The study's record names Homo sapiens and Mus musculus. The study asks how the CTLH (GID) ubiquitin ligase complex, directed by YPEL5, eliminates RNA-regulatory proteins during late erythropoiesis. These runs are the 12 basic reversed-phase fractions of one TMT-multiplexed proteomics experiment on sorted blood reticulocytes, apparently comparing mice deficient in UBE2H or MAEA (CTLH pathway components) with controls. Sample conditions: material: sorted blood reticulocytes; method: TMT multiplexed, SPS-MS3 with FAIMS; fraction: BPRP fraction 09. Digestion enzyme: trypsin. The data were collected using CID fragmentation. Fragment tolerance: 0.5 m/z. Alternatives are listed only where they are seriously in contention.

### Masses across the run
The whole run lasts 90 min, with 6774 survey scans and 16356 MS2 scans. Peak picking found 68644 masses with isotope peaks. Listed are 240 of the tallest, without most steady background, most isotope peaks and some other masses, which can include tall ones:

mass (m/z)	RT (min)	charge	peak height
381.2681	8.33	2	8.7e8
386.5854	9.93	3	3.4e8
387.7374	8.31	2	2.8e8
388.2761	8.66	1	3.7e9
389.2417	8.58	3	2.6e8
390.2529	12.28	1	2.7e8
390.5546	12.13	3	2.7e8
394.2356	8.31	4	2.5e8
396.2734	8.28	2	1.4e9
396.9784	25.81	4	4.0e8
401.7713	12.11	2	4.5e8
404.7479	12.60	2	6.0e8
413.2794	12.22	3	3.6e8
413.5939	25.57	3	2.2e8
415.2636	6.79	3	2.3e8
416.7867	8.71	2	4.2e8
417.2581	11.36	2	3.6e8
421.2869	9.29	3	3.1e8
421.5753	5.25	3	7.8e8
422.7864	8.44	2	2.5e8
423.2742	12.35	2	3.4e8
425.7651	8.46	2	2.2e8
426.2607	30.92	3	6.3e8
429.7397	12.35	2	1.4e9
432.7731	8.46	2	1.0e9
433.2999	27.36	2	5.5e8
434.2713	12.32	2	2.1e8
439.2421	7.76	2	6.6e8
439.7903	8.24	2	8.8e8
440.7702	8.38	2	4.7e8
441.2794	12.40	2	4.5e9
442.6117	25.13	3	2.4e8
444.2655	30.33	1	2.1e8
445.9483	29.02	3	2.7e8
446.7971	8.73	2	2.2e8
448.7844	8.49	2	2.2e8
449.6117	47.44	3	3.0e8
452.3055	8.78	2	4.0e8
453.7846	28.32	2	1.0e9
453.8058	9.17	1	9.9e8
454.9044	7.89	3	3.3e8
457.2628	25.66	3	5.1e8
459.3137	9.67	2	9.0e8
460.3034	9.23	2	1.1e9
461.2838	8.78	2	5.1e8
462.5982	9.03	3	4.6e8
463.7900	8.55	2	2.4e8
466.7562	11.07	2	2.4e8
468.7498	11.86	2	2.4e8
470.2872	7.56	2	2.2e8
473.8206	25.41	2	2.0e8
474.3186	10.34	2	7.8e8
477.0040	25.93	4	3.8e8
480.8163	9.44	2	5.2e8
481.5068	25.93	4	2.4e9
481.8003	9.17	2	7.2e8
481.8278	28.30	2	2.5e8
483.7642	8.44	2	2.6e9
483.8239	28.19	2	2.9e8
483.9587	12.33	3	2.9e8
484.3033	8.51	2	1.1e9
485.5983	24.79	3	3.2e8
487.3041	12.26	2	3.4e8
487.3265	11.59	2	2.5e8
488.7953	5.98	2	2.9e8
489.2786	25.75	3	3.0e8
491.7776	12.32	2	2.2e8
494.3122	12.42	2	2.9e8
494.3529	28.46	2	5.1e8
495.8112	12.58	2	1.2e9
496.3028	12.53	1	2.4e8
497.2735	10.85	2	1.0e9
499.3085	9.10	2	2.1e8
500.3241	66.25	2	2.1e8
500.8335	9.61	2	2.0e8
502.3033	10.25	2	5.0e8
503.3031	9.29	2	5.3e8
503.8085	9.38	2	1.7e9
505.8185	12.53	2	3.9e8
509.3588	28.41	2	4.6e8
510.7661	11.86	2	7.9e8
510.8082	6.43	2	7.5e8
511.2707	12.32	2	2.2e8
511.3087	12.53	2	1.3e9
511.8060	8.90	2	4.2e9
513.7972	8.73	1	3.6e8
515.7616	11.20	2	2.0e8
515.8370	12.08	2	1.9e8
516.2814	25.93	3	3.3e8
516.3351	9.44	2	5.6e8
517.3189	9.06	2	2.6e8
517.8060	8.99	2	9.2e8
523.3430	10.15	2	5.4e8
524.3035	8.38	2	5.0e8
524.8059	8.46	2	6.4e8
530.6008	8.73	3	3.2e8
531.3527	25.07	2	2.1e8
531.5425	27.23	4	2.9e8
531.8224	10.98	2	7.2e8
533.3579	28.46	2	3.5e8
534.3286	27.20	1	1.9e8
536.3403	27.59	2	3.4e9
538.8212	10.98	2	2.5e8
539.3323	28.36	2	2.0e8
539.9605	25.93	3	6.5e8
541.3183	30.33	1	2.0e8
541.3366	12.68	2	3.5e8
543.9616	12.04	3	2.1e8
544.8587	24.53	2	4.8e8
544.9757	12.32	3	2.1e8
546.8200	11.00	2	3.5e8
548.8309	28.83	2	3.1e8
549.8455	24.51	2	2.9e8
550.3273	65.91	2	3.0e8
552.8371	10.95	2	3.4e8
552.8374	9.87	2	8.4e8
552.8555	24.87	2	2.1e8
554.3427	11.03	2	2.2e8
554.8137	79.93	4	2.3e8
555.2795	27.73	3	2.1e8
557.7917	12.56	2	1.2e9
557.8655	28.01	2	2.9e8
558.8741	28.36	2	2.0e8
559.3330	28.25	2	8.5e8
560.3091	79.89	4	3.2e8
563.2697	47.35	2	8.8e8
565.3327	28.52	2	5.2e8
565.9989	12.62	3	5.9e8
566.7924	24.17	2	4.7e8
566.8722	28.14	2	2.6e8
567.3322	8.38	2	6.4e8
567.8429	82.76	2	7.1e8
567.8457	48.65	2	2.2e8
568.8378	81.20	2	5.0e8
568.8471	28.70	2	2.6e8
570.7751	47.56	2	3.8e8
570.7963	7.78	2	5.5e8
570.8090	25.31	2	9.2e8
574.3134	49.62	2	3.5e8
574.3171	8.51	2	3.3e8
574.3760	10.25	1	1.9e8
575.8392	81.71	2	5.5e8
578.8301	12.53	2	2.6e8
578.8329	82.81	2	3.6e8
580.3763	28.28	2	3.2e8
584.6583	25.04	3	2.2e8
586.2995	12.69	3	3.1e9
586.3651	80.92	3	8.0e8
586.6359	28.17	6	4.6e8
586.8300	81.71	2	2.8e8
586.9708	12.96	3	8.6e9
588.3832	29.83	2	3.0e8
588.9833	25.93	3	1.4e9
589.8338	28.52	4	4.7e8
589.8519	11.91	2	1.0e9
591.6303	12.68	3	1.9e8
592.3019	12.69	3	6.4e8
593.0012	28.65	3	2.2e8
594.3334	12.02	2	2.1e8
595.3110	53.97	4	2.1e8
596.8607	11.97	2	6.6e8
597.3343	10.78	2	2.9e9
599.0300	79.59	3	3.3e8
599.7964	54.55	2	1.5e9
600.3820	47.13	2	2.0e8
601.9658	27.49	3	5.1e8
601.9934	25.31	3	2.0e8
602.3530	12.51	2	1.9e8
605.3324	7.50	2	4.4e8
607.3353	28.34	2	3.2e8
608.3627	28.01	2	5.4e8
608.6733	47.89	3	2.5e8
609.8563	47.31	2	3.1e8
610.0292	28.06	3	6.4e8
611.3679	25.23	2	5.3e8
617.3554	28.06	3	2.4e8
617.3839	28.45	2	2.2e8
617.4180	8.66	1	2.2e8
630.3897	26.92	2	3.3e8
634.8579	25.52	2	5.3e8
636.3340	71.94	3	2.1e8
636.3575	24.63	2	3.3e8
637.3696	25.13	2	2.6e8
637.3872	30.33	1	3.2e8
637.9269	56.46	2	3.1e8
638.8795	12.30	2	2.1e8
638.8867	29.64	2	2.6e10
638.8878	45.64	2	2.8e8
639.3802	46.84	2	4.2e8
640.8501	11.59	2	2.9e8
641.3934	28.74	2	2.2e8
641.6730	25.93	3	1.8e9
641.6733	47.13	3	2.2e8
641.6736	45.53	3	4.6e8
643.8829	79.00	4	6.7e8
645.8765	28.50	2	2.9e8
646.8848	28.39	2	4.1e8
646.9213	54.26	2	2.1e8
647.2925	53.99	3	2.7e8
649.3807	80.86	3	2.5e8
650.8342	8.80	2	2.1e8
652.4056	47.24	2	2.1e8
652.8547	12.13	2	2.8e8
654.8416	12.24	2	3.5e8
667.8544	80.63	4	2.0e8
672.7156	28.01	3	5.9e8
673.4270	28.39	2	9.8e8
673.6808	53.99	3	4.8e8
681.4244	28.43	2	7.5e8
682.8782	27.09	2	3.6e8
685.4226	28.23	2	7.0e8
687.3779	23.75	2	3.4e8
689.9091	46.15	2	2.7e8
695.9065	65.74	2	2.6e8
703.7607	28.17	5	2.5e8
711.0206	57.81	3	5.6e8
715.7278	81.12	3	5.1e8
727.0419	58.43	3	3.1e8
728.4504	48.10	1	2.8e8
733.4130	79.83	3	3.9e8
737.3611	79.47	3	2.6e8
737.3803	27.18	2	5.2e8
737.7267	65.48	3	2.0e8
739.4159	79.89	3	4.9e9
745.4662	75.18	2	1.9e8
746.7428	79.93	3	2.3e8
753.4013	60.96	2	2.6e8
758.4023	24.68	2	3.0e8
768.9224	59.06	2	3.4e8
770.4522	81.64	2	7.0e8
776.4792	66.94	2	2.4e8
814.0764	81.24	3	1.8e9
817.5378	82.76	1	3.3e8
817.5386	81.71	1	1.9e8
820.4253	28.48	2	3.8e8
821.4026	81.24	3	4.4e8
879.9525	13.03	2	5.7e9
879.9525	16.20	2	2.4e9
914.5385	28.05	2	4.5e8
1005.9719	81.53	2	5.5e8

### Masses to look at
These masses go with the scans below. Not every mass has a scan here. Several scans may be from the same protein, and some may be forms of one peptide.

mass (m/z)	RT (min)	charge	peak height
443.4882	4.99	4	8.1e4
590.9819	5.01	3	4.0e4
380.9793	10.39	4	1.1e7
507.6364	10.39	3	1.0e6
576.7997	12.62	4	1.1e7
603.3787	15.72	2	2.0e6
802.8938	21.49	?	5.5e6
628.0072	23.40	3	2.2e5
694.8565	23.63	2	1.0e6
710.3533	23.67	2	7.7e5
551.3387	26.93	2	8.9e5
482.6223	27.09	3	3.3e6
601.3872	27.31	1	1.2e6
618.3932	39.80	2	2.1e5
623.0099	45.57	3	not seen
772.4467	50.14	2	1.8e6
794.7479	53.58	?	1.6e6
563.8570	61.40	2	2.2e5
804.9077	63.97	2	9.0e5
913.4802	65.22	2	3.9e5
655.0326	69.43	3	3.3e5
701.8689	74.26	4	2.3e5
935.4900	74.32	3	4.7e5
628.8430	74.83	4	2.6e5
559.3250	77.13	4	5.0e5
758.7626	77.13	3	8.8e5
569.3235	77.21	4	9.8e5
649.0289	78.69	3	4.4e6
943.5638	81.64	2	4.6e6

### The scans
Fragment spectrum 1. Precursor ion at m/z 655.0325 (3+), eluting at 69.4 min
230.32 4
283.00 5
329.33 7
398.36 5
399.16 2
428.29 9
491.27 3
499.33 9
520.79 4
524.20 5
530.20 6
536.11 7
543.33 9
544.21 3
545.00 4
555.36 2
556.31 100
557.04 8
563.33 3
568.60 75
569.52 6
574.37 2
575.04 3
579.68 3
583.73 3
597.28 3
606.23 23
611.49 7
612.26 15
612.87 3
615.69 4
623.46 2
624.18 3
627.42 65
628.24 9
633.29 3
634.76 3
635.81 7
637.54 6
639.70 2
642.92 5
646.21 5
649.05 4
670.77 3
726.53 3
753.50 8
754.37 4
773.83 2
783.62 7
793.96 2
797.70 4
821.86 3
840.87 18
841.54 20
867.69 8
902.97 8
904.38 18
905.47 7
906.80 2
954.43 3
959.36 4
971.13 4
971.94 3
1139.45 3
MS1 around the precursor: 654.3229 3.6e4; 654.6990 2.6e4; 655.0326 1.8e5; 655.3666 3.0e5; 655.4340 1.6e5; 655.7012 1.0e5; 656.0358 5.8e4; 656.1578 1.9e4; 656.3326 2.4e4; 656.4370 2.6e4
Assignments: no assignments
Best candidate: no confident match

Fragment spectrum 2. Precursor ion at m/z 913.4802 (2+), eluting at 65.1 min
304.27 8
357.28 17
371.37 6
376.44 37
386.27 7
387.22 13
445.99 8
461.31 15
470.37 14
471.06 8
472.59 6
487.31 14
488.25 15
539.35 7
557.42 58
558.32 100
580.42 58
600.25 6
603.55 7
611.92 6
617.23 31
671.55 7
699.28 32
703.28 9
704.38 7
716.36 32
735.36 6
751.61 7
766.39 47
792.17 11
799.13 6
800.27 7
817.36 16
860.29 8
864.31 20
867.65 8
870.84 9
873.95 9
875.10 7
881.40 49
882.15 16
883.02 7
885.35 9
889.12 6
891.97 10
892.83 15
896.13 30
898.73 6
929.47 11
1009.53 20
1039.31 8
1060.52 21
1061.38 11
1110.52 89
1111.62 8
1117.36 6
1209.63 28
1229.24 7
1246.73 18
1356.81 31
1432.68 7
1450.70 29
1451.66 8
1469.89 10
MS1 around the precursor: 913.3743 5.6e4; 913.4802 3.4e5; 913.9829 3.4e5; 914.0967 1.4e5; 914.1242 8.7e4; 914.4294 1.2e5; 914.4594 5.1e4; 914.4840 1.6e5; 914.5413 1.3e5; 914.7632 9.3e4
Assignments:
376.44: y1+
580.42: y3+
766.39: y5+
881.40: y6+
1009.53: y7+
1110.52: y8+
1209.63: y9+
1356.81: y10+
1469.89: y11+
735.36: y11++
792.17: y12++
357.28: b3+
470.37: b4+
617.23: b5+
716.36: b6+
817.36: b7+
1060.52: b9+
1117.36: b10+
1246.73: b11+
1450.70: b13+
864.31: y6-NH3+
600.25: b5-NH3+
699.28: b6-NH3+
800.27: b7-NH3+
1432.68: b13-H2O+
1061.38: b9+ isotope
1111.62: y8+ isotope
1451.66: b13+ isotope
Best candidate: NEILFVTQDGEGFK[TMT6plex] (0.99)

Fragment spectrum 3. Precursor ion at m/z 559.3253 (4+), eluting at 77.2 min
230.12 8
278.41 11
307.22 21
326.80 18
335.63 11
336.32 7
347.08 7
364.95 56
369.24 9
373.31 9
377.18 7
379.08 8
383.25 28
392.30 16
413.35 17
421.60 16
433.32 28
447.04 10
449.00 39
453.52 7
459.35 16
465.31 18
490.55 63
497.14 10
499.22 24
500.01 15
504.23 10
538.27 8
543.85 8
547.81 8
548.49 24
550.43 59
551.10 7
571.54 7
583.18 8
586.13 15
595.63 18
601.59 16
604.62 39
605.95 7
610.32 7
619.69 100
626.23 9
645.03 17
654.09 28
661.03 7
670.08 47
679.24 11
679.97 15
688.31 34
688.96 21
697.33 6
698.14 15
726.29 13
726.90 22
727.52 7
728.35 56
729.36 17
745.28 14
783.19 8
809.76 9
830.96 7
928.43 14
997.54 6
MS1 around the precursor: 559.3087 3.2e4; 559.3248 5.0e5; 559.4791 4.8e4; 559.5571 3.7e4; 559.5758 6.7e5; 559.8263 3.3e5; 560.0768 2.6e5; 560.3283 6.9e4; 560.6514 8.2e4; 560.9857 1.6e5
Assignments:
433.32: y2+
307.22: y4++
728.35: y5+
364.95: y5++
928.43: y7+
619.69: y10++
670.08: y11++
726.90: y12++
626.23: y16+++
583.18: b3+
335.63: b4++
392.30: b5++
449.00: b6++
997.54: b7+
499.22: b7++
547.81: b8++
604.62: b9++
654.09: b10++
697.33: b11++
610.32: y10-H2O++
661.03: y11-H2O++
645.03: b10-H2O++
688.31: b11-H2O++
783.19: y13++ or b5+
729.36: y5+ isotope
Best candidate: [TMT6plex]-ESHSILTPLVSLDT[Dehydrated]PGK[TMT6plex] (0.75); else [TMT6plex]-ESHSILTPLVSLD[Dehydrated]TPGK[TMT6plex] (0.05)
Localization is not certain.

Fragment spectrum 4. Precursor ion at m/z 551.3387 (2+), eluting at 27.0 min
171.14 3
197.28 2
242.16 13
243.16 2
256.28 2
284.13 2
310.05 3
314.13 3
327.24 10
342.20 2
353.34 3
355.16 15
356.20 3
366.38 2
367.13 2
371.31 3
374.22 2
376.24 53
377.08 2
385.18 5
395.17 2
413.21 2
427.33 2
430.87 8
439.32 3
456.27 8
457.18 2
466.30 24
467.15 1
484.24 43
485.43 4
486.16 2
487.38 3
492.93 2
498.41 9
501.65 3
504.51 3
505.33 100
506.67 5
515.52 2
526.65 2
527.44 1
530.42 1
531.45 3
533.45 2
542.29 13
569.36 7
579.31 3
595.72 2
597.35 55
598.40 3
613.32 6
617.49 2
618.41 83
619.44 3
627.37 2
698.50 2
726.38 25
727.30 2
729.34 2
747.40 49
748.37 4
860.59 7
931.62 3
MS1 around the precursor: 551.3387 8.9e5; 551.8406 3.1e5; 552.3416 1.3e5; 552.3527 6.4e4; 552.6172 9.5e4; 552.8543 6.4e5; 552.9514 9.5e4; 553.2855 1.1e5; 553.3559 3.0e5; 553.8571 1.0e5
Assignments:
376.24: y1+
505.33: y2+
618.41: y3+
747.40: y4+
860.59: y5+
430.87: y5++
931.62: y6+
171.14: b2+
242.16: b3+
355.16: b4+
484.24: b5+
597.35: b6+
726.38: b7+
487.38: y2-H2O+
729.34: y4-H2O+
579.31: b6-H2O+
327.24: a4+
456.27: a5+
569.36: a6+
466.30: b5-H2O+ or y6++
542.29: precursor-H2O++
356.20: b4+ isotope
377.08: y1+ isotope
485.43: b5+ isotope
598.40: b6+ isotope
619.44: y3+ isotope
727.30: b7+ isotope
748.37: y4+ isotope
Best candidate: VAALEIEK[TMT6plex] (0.99)

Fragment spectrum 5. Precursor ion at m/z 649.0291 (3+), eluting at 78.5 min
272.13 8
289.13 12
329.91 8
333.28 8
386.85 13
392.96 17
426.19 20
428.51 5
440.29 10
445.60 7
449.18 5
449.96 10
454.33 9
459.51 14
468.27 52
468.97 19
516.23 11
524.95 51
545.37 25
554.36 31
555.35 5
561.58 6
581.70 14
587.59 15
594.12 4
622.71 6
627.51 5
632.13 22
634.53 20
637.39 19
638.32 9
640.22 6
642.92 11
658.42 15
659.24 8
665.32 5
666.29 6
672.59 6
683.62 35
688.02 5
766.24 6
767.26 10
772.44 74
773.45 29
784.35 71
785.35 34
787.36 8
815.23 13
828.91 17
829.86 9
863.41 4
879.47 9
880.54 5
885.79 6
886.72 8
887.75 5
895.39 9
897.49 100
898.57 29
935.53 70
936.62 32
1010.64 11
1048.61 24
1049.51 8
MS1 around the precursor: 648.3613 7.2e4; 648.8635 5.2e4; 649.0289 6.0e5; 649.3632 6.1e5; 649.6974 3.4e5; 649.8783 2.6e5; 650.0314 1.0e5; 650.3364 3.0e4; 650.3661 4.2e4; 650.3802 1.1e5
Assignments:
289.13: y2+
426.19: y3+
554.36: y4+
784.35: y6+
392.96: y6++
897.49: y7+
449.18: y7++
1010.64: y8+
587.59: y9++
545.37: b3+
658.42: b4+
772.44: b5+
935.53: b6+
1048.61: b7+
524.95: b7++
581.70: b8++
632.13: b9++
828.91: b12++
272.13: y2-NH3+
665.32: y5-H2O+
666.29: y5-NH3+
879.47: y7-H2O+
440.29: y7-H2O++
555.35: y4+ isotope
659.24: b4+ isotope
773.45: b5+ isotope
785.35: y6+ isotope
880.54: y7-H2O+ isotope
898.57: y7+ isotope
936.62: b6+ isotope
1049.51: b7+ isotope
Best candidate: [TMT6plex]-TTLLNYILTEQHNR (0.99)

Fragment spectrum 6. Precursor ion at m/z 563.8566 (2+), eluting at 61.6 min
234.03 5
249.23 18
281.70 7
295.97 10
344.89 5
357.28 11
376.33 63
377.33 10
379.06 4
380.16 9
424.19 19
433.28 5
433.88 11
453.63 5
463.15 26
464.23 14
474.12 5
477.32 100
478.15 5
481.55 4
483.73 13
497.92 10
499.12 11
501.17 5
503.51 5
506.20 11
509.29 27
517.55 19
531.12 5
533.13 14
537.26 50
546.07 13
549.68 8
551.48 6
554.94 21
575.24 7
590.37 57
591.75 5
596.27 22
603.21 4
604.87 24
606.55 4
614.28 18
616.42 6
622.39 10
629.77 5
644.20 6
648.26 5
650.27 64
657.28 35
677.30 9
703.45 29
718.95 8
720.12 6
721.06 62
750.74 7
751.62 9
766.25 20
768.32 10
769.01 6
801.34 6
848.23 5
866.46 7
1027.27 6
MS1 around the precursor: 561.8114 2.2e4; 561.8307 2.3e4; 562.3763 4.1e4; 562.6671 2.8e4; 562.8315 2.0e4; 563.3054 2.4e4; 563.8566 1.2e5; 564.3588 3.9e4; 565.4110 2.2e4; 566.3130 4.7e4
Assignments:
376.33: y1+
477.32: y2+
590.37: y3+
703.45: y4+
866.46: y5+
433.88: y5++
424.19: b3+
537.26: b4+
650.27: b5+
509.29: a4+
622.39: a5+
554.94: precursor-H2O++
377.33: y1+ isotope
478.15: y2+ isotope
Best candidate: FLYIITK[TMT6plex] (0.95)

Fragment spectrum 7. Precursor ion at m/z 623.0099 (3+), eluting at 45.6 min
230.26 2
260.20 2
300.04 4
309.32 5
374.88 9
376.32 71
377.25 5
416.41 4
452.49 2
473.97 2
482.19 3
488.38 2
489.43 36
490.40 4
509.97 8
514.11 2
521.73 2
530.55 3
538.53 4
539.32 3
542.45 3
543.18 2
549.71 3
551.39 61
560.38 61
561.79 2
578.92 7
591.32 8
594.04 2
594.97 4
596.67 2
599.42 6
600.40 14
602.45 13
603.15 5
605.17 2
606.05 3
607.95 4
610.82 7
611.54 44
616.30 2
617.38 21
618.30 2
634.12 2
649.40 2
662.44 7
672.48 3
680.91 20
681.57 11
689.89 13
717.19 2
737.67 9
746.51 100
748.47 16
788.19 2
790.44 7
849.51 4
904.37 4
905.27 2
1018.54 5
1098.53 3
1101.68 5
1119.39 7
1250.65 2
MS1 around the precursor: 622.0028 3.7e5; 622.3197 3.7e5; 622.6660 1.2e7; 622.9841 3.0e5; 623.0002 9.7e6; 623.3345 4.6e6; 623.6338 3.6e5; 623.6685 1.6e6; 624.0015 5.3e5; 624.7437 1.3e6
Assignments:
376.32: y1+
489.43: y2+
309.32: y3++
748.47: y4+
374.88: y4++
849.51: y5+
591.32: b3+
662.44: b4+
790.44: b5+
904.37: b6+
1018.54: b7+
509.97: b7++
560.38: b8++
1250.65: b9+
689.89: b10++
746.51: b11++
599.42: y3-H2O+
600.40: y3-NH3+
551.39: b8-H2O++
680.91: b10-H2O++
737.67: b11-H2O++
377.25: y1+ isotope
490.40: y2+ isotope
905.27: b6+ isotope
Best candidate: [TMT6plex]-DFVAQNNTMQIK[TMT6plex] (0.99)

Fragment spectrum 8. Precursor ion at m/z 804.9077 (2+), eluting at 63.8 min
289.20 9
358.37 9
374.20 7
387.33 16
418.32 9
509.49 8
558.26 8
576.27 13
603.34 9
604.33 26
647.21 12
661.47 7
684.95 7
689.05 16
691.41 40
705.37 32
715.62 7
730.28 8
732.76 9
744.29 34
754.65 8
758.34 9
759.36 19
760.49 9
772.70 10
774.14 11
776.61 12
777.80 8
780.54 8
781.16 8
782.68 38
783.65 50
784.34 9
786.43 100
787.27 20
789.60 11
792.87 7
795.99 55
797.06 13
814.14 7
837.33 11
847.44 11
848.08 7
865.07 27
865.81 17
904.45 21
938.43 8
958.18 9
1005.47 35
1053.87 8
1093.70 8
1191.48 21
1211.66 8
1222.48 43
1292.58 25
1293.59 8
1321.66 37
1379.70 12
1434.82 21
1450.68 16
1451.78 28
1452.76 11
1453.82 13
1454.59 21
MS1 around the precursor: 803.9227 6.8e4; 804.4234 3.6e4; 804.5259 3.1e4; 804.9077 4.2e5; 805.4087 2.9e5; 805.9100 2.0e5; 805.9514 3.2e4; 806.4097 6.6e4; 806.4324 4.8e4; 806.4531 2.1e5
Assignments:
387.33: y3+
647.21: y5+
744.29: y6+
904.45: y7+
1005.47: y8+
1191.48: y9+
1292.58: y10+
418.32: b2+
604.33: b3+
705.37: b4+
1093.70: b7+
1222.48: b8+
1321.66: b9+
1434.82: b10+
847.44: b5-H2O+
289.20: a1+
576.27: a3+
795.99: precursor-H2O++
1293.59: y10+ isotope
Best candidate: [TMT6plex]-STWTC[Carbamidomethyl]PMEVLR (0.99)

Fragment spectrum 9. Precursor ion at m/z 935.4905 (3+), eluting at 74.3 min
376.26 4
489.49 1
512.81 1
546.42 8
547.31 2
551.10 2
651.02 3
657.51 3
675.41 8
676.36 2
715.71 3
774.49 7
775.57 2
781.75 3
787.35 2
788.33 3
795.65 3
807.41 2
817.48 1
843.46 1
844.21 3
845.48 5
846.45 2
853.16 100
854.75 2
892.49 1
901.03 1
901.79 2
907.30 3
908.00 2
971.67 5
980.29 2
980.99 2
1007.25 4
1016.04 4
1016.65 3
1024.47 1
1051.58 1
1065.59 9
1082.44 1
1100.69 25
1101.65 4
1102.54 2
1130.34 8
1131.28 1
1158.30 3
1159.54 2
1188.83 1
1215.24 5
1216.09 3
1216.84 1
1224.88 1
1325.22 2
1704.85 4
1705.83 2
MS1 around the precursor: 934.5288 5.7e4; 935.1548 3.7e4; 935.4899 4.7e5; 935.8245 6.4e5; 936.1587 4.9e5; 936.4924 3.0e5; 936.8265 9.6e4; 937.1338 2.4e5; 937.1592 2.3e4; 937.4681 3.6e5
Assignments:
376.26: y1+
546.42: y3+
675.41: y4+
774.49: y5+
845.48: y6+
1100.69: y9+
651.02: b9++
795.65: b11++
1704.85: b12+
853.16: b12++
1016.04: b16++
1065.59: b17++
1130.34: b18++
657.51: y4-H2O+
547.31: y3+ isotope
676.36: y4+ isotope
775.57: y5+ isotope
846.45: y6+ isotope
1101.65: y9+ isotope
1705.83: b12+ isotope
Best candidate: [TMT6plex]-ERPGLIEFEEC[Carbamidomethyl]DPASAVEGIK[TMT6plex] (0.99)

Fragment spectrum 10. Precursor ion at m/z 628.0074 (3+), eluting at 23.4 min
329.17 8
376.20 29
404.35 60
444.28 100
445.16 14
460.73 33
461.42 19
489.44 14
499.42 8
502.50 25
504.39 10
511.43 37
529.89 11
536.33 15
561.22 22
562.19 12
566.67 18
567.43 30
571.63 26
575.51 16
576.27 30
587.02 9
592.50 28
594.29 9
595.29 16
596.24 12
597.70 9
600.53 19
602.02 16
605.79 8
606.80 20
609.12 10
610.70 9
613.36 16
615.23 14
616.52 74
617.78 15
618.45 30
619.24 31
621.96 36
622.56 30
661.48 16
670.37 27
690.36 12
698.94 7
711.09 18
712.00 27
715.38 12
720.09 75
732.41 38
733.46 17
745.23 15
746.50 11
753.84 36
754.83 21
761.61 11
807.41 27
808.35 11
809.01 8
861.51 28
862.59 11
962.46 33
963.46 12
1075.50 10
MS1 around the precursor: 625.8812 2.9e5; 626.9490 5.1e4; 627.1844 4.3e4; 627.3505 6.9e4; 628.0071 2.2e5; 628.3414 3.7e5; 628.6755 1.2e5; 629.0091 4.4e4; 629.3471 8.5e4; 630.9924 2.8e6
Assignments:
376.20: y1+
504.39: y2+
561.22: y3+
618.45: y4+
732.41: y5+
861.51: y6+
962.46: y7+
1075.50: y8+
606.80: y9++
720.09: y11++
329.17: b1+
444.28: b2+
670.37: b4+
807.41: b5+
404.35: b5++
460.73: b6++
511.43: b7++
576.27: b8++
661.48: b10++
753.84: b12++
715.38: y5-NH3+
621.96: precursor-H2O+++
445.16: b2+ isotope
733.46: y5+ isotope
808.35: b5+ isotope
862.59: y6+ isotope
963.46: y7+ isotope
Best candidate: [TMT6plex]-VDPEHLTENGGQK[TMT6plex] (0.99)

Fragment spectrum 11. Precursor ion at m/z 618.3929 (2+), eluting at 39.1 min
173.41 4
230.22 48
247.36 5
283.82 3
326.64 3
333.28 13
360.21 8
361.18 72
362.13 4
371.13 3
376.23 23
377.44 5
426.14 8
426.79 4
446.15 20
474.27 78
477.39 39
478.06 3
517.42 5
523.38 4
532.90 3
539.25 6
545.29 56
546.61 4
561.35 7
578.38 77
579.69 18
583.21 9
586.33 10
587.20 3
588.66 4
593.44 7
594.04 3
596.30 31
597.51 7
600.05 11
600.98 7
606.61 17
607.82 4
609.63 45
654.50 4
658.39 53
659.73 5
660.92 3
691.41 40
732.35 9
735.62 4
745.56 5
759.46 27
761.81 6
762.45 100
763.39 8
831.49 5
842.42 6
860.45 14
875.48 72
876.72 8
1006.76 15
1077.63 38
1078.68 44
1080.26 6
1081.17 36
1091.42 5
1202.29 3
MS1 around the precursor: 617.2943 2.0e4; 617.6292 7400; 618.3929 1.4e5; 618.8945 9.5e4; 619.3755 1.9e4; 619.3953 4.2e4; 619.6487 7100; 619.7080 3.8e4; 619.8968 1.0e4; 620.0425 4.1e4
Assignments:
376.23: y1+
477.39: y2+
578.38: y3+
691.41: y4+
762.45: y5+
875.48: y6+
361.18: b1+
474.27: b2+
545.29: b3+
658.39: b4+
759.46: b5+
860.45: b6+
561.35: y3-NH3+
842.42: b6-H2O+
333.28: a1+
446.15: a2+
517.42: a3+
609.63: precursor-H2O++
362.13: b1+ isotope
763.39: y5+ isotope
Best candidate: [TMT6plex]-MIALTTK[TMT6plex] (0.99)

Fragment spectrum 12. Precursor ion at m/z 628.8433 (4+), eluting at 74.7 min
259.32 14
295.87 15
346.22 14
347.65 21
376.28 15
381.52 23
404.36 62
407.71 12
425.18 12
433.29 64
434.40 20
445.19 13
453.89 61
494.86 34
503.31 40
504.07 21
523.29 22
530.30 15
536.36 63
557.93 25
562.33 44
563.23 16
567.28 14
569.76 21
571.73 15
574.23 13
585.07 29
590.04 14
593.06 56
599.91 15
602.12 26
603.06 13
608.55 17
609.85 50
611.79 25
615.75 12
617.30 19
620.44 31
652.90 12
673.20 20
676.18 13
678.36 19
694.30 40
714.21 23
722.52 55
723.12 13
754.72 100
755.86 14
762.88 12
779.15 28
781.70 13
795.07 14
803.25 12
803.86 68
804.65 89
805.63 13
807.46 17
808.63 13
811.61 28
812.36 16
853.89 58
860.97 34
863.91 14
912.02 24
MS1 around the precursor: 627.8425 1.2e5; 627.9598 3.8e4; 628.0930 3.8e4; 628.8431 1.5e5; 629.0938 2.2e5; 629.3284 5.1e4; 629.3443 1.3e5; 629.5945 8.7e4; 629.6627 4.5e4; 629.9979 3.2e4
Assignments:
376.28: y1+
433.29: y2+
562.33: y3+
593.06: y9++
754.72: y11++
803.86: y12++
853.89: y13++
523.29: b3+
694.30: b5+
807.46: b6+
585.07: b9++
434.40: y2+ isotope
563.23: y3+ isotope
Best candidate: [TMT6plex]-VPPNGLVVYC[Carbamidomethyl]GTIVTEEGK[TMT6plex] and a sodium ion in place of a proton (+21.982 Da), position not fixed by the fragments (0.90)

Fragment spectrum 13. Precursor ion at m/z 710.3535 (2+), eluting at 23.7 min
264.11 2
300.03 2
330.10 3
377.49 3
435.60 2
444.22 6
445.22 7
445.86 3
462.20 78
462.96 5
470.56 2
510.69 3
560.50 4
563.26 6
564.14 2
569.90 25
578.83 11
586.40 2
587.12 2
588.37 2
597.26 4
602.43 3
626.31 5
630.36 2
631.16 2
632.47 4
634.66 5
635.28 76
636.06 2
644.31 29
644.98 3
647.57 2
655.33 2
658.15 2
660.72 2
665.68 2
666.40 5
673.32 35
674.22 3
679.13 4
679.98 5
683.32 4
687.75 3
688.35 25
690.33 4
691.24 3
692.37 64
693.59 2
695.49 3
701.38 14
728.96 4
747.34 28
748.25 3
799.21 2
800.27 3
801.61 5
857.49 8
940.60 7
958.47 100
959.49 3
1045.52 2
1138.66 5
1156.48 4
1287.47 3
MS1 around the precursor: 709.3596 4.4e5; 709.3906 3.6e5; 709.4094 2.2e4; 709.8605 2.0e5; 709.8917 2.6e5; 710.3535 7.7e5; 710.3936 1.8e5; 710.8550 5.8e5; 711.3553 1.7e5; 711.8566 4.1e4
Assignments:
264.11: y2+
462.20: y4+
563.26: y5+
747.34: y7+
673.32: b5+
857.49: b7+
958.47: b8+
1156.48: b10+
444.22: y4-H2O+
445.22: y4-NH3+
655.33: b5-H2O+
940.60: b8-H2O+
1138.66: b10-H2O+
701.38: precursor-H2O++
564.14: y5+ isotope
674.22: b5+ isotope
748.25: y7+ isotope
959.49: b8+ isotope
Best candidate: [TMT6plex]-GLEGSPSTPTMN (0.99)

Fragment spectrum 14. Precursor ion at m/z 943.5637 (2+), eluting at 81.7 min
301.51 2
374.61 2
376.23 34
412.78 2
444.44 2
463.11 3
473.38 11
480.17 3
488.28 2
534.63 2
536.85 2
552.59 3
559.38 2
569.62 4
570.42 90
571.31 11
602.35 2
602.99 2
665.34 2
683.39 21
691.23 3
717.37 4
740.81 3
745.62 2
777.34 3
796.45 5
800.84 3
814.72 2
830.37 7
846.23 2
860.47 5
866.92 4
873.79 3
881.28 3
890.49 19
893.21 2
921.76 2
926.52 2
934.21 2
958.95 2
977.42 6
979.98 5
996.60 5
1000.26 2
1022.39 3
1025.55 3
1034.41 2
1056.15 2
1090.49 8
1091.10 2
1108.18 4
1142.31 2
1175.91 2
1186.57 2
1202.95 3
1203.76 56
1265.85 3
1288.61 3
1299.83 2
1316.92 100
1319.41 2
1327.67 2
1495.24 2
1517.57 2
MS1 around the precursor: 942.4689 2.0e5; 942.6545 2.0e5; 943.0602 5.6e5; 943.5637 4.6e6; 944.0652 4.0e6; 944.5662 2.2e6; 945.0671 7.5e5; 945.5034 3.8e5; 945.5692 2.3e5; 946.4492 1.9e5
Assignments:
376.23: y1+
473.38: y2+
570.42: y3+
683.39: y4+
796.45: y5+
996.60: y7+
559.38: b4+
777.34: b6+
890.49: b7+
977.42: b8+
1090.49: b9+
1203.76: b10+
1316.92: b11+
665.34: y4-H2O+
1288.61: a11+
571.31: y3+ isotope
Best candidate: [TMT6plex]-GNGTSMISLIIPPK[TMT6plex] (0.99)

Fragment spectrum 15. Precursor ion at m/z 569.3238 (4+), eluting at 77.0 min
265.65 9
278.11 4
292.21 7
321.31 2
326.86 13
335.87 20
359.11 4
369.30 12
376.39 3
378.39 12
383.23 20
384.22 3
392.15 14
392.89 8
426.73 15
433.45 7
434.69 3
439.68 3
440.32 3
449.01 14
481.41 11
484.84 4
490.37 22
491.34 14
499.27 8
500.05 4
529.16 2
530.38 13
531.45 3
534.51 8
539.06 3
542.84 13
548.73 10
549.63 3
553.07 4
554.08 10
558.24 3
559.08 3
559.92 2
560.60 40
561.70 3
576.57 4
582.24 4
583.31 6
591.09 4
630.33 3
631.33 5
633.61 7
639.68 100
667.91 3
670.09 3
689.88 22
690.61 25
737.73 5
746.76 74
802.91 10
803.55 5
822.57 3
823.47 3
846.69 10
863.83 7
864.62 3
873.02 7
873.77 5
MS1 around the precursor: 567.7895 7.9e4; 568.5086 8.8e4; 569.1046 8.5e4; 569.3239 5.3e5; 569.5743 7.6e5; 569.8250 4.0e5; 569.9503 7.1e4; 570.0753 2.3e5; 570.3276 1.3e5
Assignments:
376.39: y1+
433.45: y2+
530.38: y3+
265.65: y3++
631.33: y4+
689.88: y11++
746.76: y12++
802.91: y13++
846.69: y14++
583.31: b3+
335.87: b4++
392.15: b5++
449.01: b6++
822.57: b13++
873.02: b14++
639.68: y10++ or y16+++
531.45: y3+ isotope
Best candidate: [TMT6plex]-ESHSILTPLVSLDTPGK[TMT6plex] with a sodium ion in place of a proton (+21.982 Da); the site is not settled (0.90)

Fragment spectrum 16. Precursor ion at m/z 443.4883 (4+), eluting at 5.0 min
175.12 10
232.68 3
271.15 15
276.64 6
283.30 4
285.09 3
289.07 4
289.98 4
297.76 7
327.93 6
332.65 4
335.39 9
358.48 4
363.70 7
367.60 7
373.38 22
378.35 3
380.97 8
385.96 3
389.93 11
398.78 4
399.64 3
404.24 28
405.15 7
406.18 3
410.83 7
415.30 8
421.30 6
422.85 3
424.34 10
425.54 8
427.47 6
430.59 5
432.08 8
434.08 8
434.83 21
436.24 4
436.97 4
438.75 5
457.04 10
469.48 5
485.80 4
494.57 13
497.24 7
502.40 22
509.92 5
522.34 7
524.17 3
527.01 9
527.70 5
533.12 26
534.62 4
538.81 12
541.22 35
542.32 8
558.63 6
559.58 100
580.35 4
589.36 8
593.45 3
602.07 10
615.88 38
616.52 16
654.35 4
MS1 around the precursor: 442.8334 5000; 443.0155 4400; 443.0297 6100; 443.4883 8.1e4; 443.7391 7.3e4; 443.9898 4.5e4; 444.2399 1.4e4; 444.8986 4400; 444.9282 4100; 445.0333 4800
Assignments:
175.12: y1+
404.24: y3+
541.22: y4+
271.15: y4++
654.35: y5+
589.36: y10++
389.93: b5++
502.40: b7++
335.39: b7+++
559.58: b8++
373.38: b8+++
615.88: b9++
533.12: b12+++
405.15: y3+ isotope
542.32: y4+ isotope
Best candidate: [TMT6plex]-AHRPSPQNLHNDR (0.99)

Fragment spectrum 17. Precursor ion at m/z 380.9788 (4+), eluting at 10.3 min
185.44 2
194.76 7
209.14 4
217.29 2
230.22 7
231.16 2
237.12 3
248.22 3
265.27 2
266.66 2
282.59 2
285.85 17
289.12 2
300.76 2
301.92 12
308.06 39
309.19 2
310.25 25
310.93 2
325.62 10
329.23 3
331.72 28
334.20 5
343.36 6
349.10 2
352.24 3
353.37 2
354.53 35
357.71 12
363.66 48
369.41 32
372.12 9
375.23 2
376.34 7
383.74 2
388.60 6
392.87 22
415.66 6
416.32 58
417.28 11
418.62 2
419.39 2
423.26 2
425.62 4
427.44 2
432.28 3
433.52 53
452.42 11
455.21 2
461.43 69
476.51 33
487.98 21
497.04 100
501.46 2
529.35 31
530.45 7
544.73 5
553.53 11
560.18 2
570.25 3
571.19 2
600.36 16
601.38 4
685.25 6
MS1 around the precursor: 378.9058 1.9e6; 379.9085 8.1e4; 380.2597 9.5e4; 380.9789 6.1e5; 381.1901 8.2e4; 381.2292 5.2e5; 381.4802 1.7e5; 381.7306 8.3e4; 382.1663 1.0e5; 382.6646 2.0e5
Assignments:
376.34: y1+
433.52: y2+
570.25: y3+
285.85: y3++
392.87: y5++
461.43: y6++
308.06: y6+++
497.04: y7++
331.72: y7+++
553.53: y8++
416.32: b2+
529.35: b3+
600.36: b4+
476.51: b7++
363.66: b8+++
452.42: y6-H2O++
487.98: y7-H2O++
369.41: b5++ or y8+++
417.28: b2+ isotope
530.45: b3+ isotope
601.38: b4+ isotope
Best candidate: [TMT6plex]-SVIAHVDHGK[TMT6plex] (0.99)

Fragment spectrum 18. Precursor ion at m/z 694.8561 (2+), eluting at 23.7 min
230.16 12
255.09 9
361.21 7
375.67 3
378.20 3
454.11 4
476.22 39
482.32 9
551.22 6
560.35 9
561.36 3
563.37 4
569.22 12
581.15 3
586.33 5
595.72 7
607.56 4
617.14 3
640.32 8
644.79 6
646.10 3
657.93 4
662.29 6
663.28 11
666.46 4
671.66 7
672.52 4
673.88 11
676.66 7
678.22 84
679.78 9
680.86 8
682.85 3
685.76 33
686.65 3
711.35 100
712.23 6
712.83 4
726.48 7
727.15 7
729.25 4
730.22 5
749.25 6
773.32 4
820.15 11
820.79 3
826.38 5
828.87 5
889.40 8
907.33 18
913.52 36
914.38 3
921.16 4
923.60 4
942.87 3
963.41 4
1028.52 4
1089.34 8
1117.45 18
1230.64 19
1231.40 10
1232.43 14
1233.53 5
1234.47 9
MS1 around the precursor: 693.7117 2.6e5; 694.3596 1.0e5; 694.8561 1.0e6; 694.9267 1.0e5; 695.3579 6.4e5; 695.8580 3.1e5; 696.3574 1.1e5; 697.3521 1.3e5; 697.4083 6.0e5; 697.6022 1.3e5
Assignments:
482.32: y4+
569.22: y5+
640.32: y6+
711.35: y7+
826.38: y8+
913.52: y9+
1028.52: y10+
361.21: b1+
476.22: b2+
678.22: b4+
749.25: b5+
907.33: b7+
1117.45: b9+
255.09: y2-NH3+
551.22: y5-H2O+
889.40: b7-H2O+
685.76: precursor-H2O++
712.23: y7+ isotope
914.38: y9+ isotope
Best candidate: [TMT6plex]-MDSDAASPLPR (0.99)

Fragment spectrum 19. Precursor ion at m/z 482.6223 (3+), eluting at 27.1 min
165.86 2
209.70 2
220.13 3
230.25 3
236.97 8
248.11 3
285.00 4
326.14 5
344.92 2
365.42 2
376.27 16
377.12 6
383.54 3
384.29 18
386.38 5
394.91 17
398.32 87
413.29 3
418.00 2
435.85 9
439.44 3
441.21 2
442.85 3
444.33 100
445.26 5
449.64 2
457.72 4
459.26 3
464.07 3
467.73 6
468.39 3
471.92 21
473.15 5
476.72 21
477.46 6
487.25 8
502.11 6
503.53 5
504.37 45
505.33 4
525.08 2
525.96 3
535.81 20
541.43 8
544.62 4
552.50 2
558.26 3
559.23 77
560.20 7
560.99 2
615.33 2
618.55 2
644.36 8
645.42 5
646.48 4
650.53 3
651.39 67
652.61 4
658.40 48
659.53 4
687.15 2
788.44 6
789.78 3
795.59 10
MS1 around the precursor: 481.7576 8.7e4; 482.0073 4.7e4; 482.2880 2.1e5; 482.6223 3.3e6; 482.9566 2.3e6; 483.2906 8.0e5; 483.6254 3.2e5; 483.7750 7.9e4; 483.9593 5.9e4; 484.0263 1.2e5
Assignments:
376.27: y1+
504.37: y2+
651.39: y3+
788.44: y4+
394.91: y4++
444.33: y5++
559.23: b3+
658.40: b4+
795.59: b5+
398.32: b5++
471.92: b6++
535.81: b7++
541.43: b3-H2O+
476.72: precursor-H2O+++
505.33: y2+ isotope
560.20: b3+ isotope
659.53: b4+ isotope
Best candidate: [TMT6plex]-TVEVHFQK[TMT6plex] (0.99)

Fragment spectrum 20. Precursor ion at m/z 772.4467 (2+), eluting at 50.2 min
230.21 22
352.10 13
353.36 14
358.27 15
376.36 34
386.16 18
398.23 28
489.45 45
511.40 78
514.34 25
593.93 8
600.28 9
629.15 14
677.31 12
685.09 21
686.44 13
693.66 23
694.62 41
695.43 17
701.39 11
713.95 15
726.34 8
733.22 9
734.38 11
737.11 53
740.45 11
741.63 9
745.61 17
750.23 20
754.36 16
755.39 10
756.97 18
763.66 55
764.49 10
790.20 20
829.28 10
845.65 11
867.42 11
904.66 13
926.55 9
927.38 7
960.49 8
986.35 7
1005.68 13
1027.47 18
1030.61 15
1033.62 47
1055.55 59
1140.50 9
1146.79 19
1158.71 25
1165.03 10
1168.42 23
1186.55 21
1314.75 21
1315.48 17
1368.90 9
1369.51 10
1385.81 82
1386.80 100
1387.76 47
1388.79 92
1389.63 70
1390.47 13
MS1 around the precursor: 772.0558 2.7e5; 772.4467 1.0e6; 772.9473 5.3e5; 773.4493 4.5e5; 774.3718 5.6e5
Assignments:
376.36: y1+
489.45: y2+
754.36: y4+
867.42: y5+
1030.61: y6+
1158.71: y7+
386.16: b2+
514.34: b3+
677.31: b4+
904.66: b6+
1055.55: b7+
358.27: a2+ or y1-H2O+
763.66: precursor-H2O++
755.39: y4+ isotope
Best candidate: [TMT6plex]-GVQYLNEIK[TMT6plex] with a sodium ion in place of a proton (+21.982 Da) (unlocalised) (0.90)

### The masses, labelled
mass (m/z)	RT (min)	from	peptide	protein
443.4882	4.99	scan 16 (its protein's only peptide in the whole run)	[TMT6plex]-AHRPSPQNLHNDR	Katna1 (rests on one peptide)
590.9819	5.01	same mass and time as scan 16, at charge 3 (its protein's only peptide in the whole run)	[TMT6plex]-AHRPSPQNLHNDR	Katna1 (rests on one peptide)
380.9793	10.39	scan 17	[TMT6plex]-SVIAHVDHGK[TMT6plex]	Eef2
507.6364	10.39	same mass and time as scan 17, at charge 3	[TMT6plex]-SVIAHVDHGK[TMT6plex]	Eef2
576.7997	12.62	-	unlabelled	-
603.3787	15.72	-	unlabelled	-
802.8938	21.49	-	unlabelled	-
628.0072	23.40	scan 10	[TMT6plex]-VDPEHLTENGGQK[TMT6plex]	Ibtk
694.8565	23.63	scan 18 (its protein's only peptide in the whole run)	[TMT6plex]-MDSDAASPLPR	Phldb1 (rests on one peptide)
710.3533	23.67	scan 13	[TMT6plex]-GLEGSPSTPTMN	Vac14
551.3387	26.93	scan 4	VAALEIEK[TMT6plex]	Vac14
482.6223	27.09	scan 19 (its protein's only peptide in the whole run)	[TMT6plex]-TVEVHFQK[TMT6plex]	Smc4 (rests on one peptide)
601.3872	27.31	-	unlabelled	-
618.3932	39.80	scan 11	[TMT6plex]-MIALTTK[TMT6plex]	Ibtk
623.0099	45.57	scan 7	[TMT6plex]-DFVAQNNTMQIK[TMT6plex]	Vac14
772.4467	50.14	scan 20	[TMT6plex]-GVQYLNEIK[TMT6plex], carrying a sodium ion in place of a proton (+21.982 Da) at an undetermined site	Eef2
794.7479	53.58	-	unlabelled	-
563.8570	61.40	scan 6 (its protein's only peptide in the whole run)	FLYIITK[TMT6plex]	Fcsk (or a close relative) (rests on one peptide)
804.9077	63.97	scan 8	[TMT6plex]-STWTC[Carbamidomethyl]PMEVLR	Gda
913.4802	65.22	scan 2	NEILFVTQDGEGFK[TMT6plex]	Ibtk
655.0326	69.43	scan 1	unlabelled	-
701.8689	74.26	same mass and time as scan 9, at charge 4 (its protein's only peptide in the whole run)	[TMT6plex]-ERPGLIEFEEC[Carbamidomethyl]DPASAVEGIK[TMT6plex]	Fcho2 (rests on one peptide)
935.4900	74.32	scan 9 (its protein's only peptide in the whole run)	[TMT6plex]-ERPGLIEFEEC[Carbamidomethyl]DPASAVEGIK[TMT6plex]	Fcho2 (rests on one peptide)
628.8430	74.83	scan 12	[TMT6plex]-VPPNGLVVYC[Carbamidomethyl]GTIVTEEGK[TMT6plex] with a sodium ion in place of a proton (+21.982 Da); the site is not settled	Etf1
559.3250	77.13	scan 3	[TMT6plex]-ESHSILTPLVSLDT[Dehydrated]PGK[TMT6plex] (site uncertain)	Glod4
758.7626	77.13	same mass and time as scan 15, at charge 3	[TMT6plex]-ESHSILTPLVSLDTPGK[TMT6plex] with a sodium ion in place of a proton (+21.982 Da); the site is not settled	Glod4
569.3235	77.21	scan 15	[TMT6plex]-ESHSILTPLVSLDTPGK[TMT6plex] with a sodium ion in place of a proton (+21.982 Da); the site is not settled	Glod4
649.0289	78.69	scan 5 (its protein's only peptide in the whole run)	[TMT6plex]-TTLLNYILTEQHNR	Zng1 (rests on one peptide)
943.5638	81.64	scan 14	[TMT6plex]-GNGTSMISLIIPPK[TMT6plex]	Etf1

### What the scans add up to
- Scans 2, 10 and 11: 3 peptides of Inhibitor of Bruton tyrosine kinase (Ibtk, Q6ZPR6). These scans cover residues 393-405, 448-461 and 1160-1166 of its 1352 residues.
- Scans 4, 7 and 13: 3 peptides of Protein VAC14 homolog (Vac14, Q80WQ2). These scans cover residues 28-35, 39-50 and 513-524 of its 782 residues.
- Scans 12 and 14: 2 peptides of Eukaryotic peptide chain release factor subunit 1 (Etf1, Q8BWY3). These scans cover residues 29-42 and 88-106 of its 437 residues.
- Scans 17 and 20: 2 peptides of Elongation factor 2 (Eef2, P58252). These scans cover residues 23-32 and 668-676 of its 858 residues.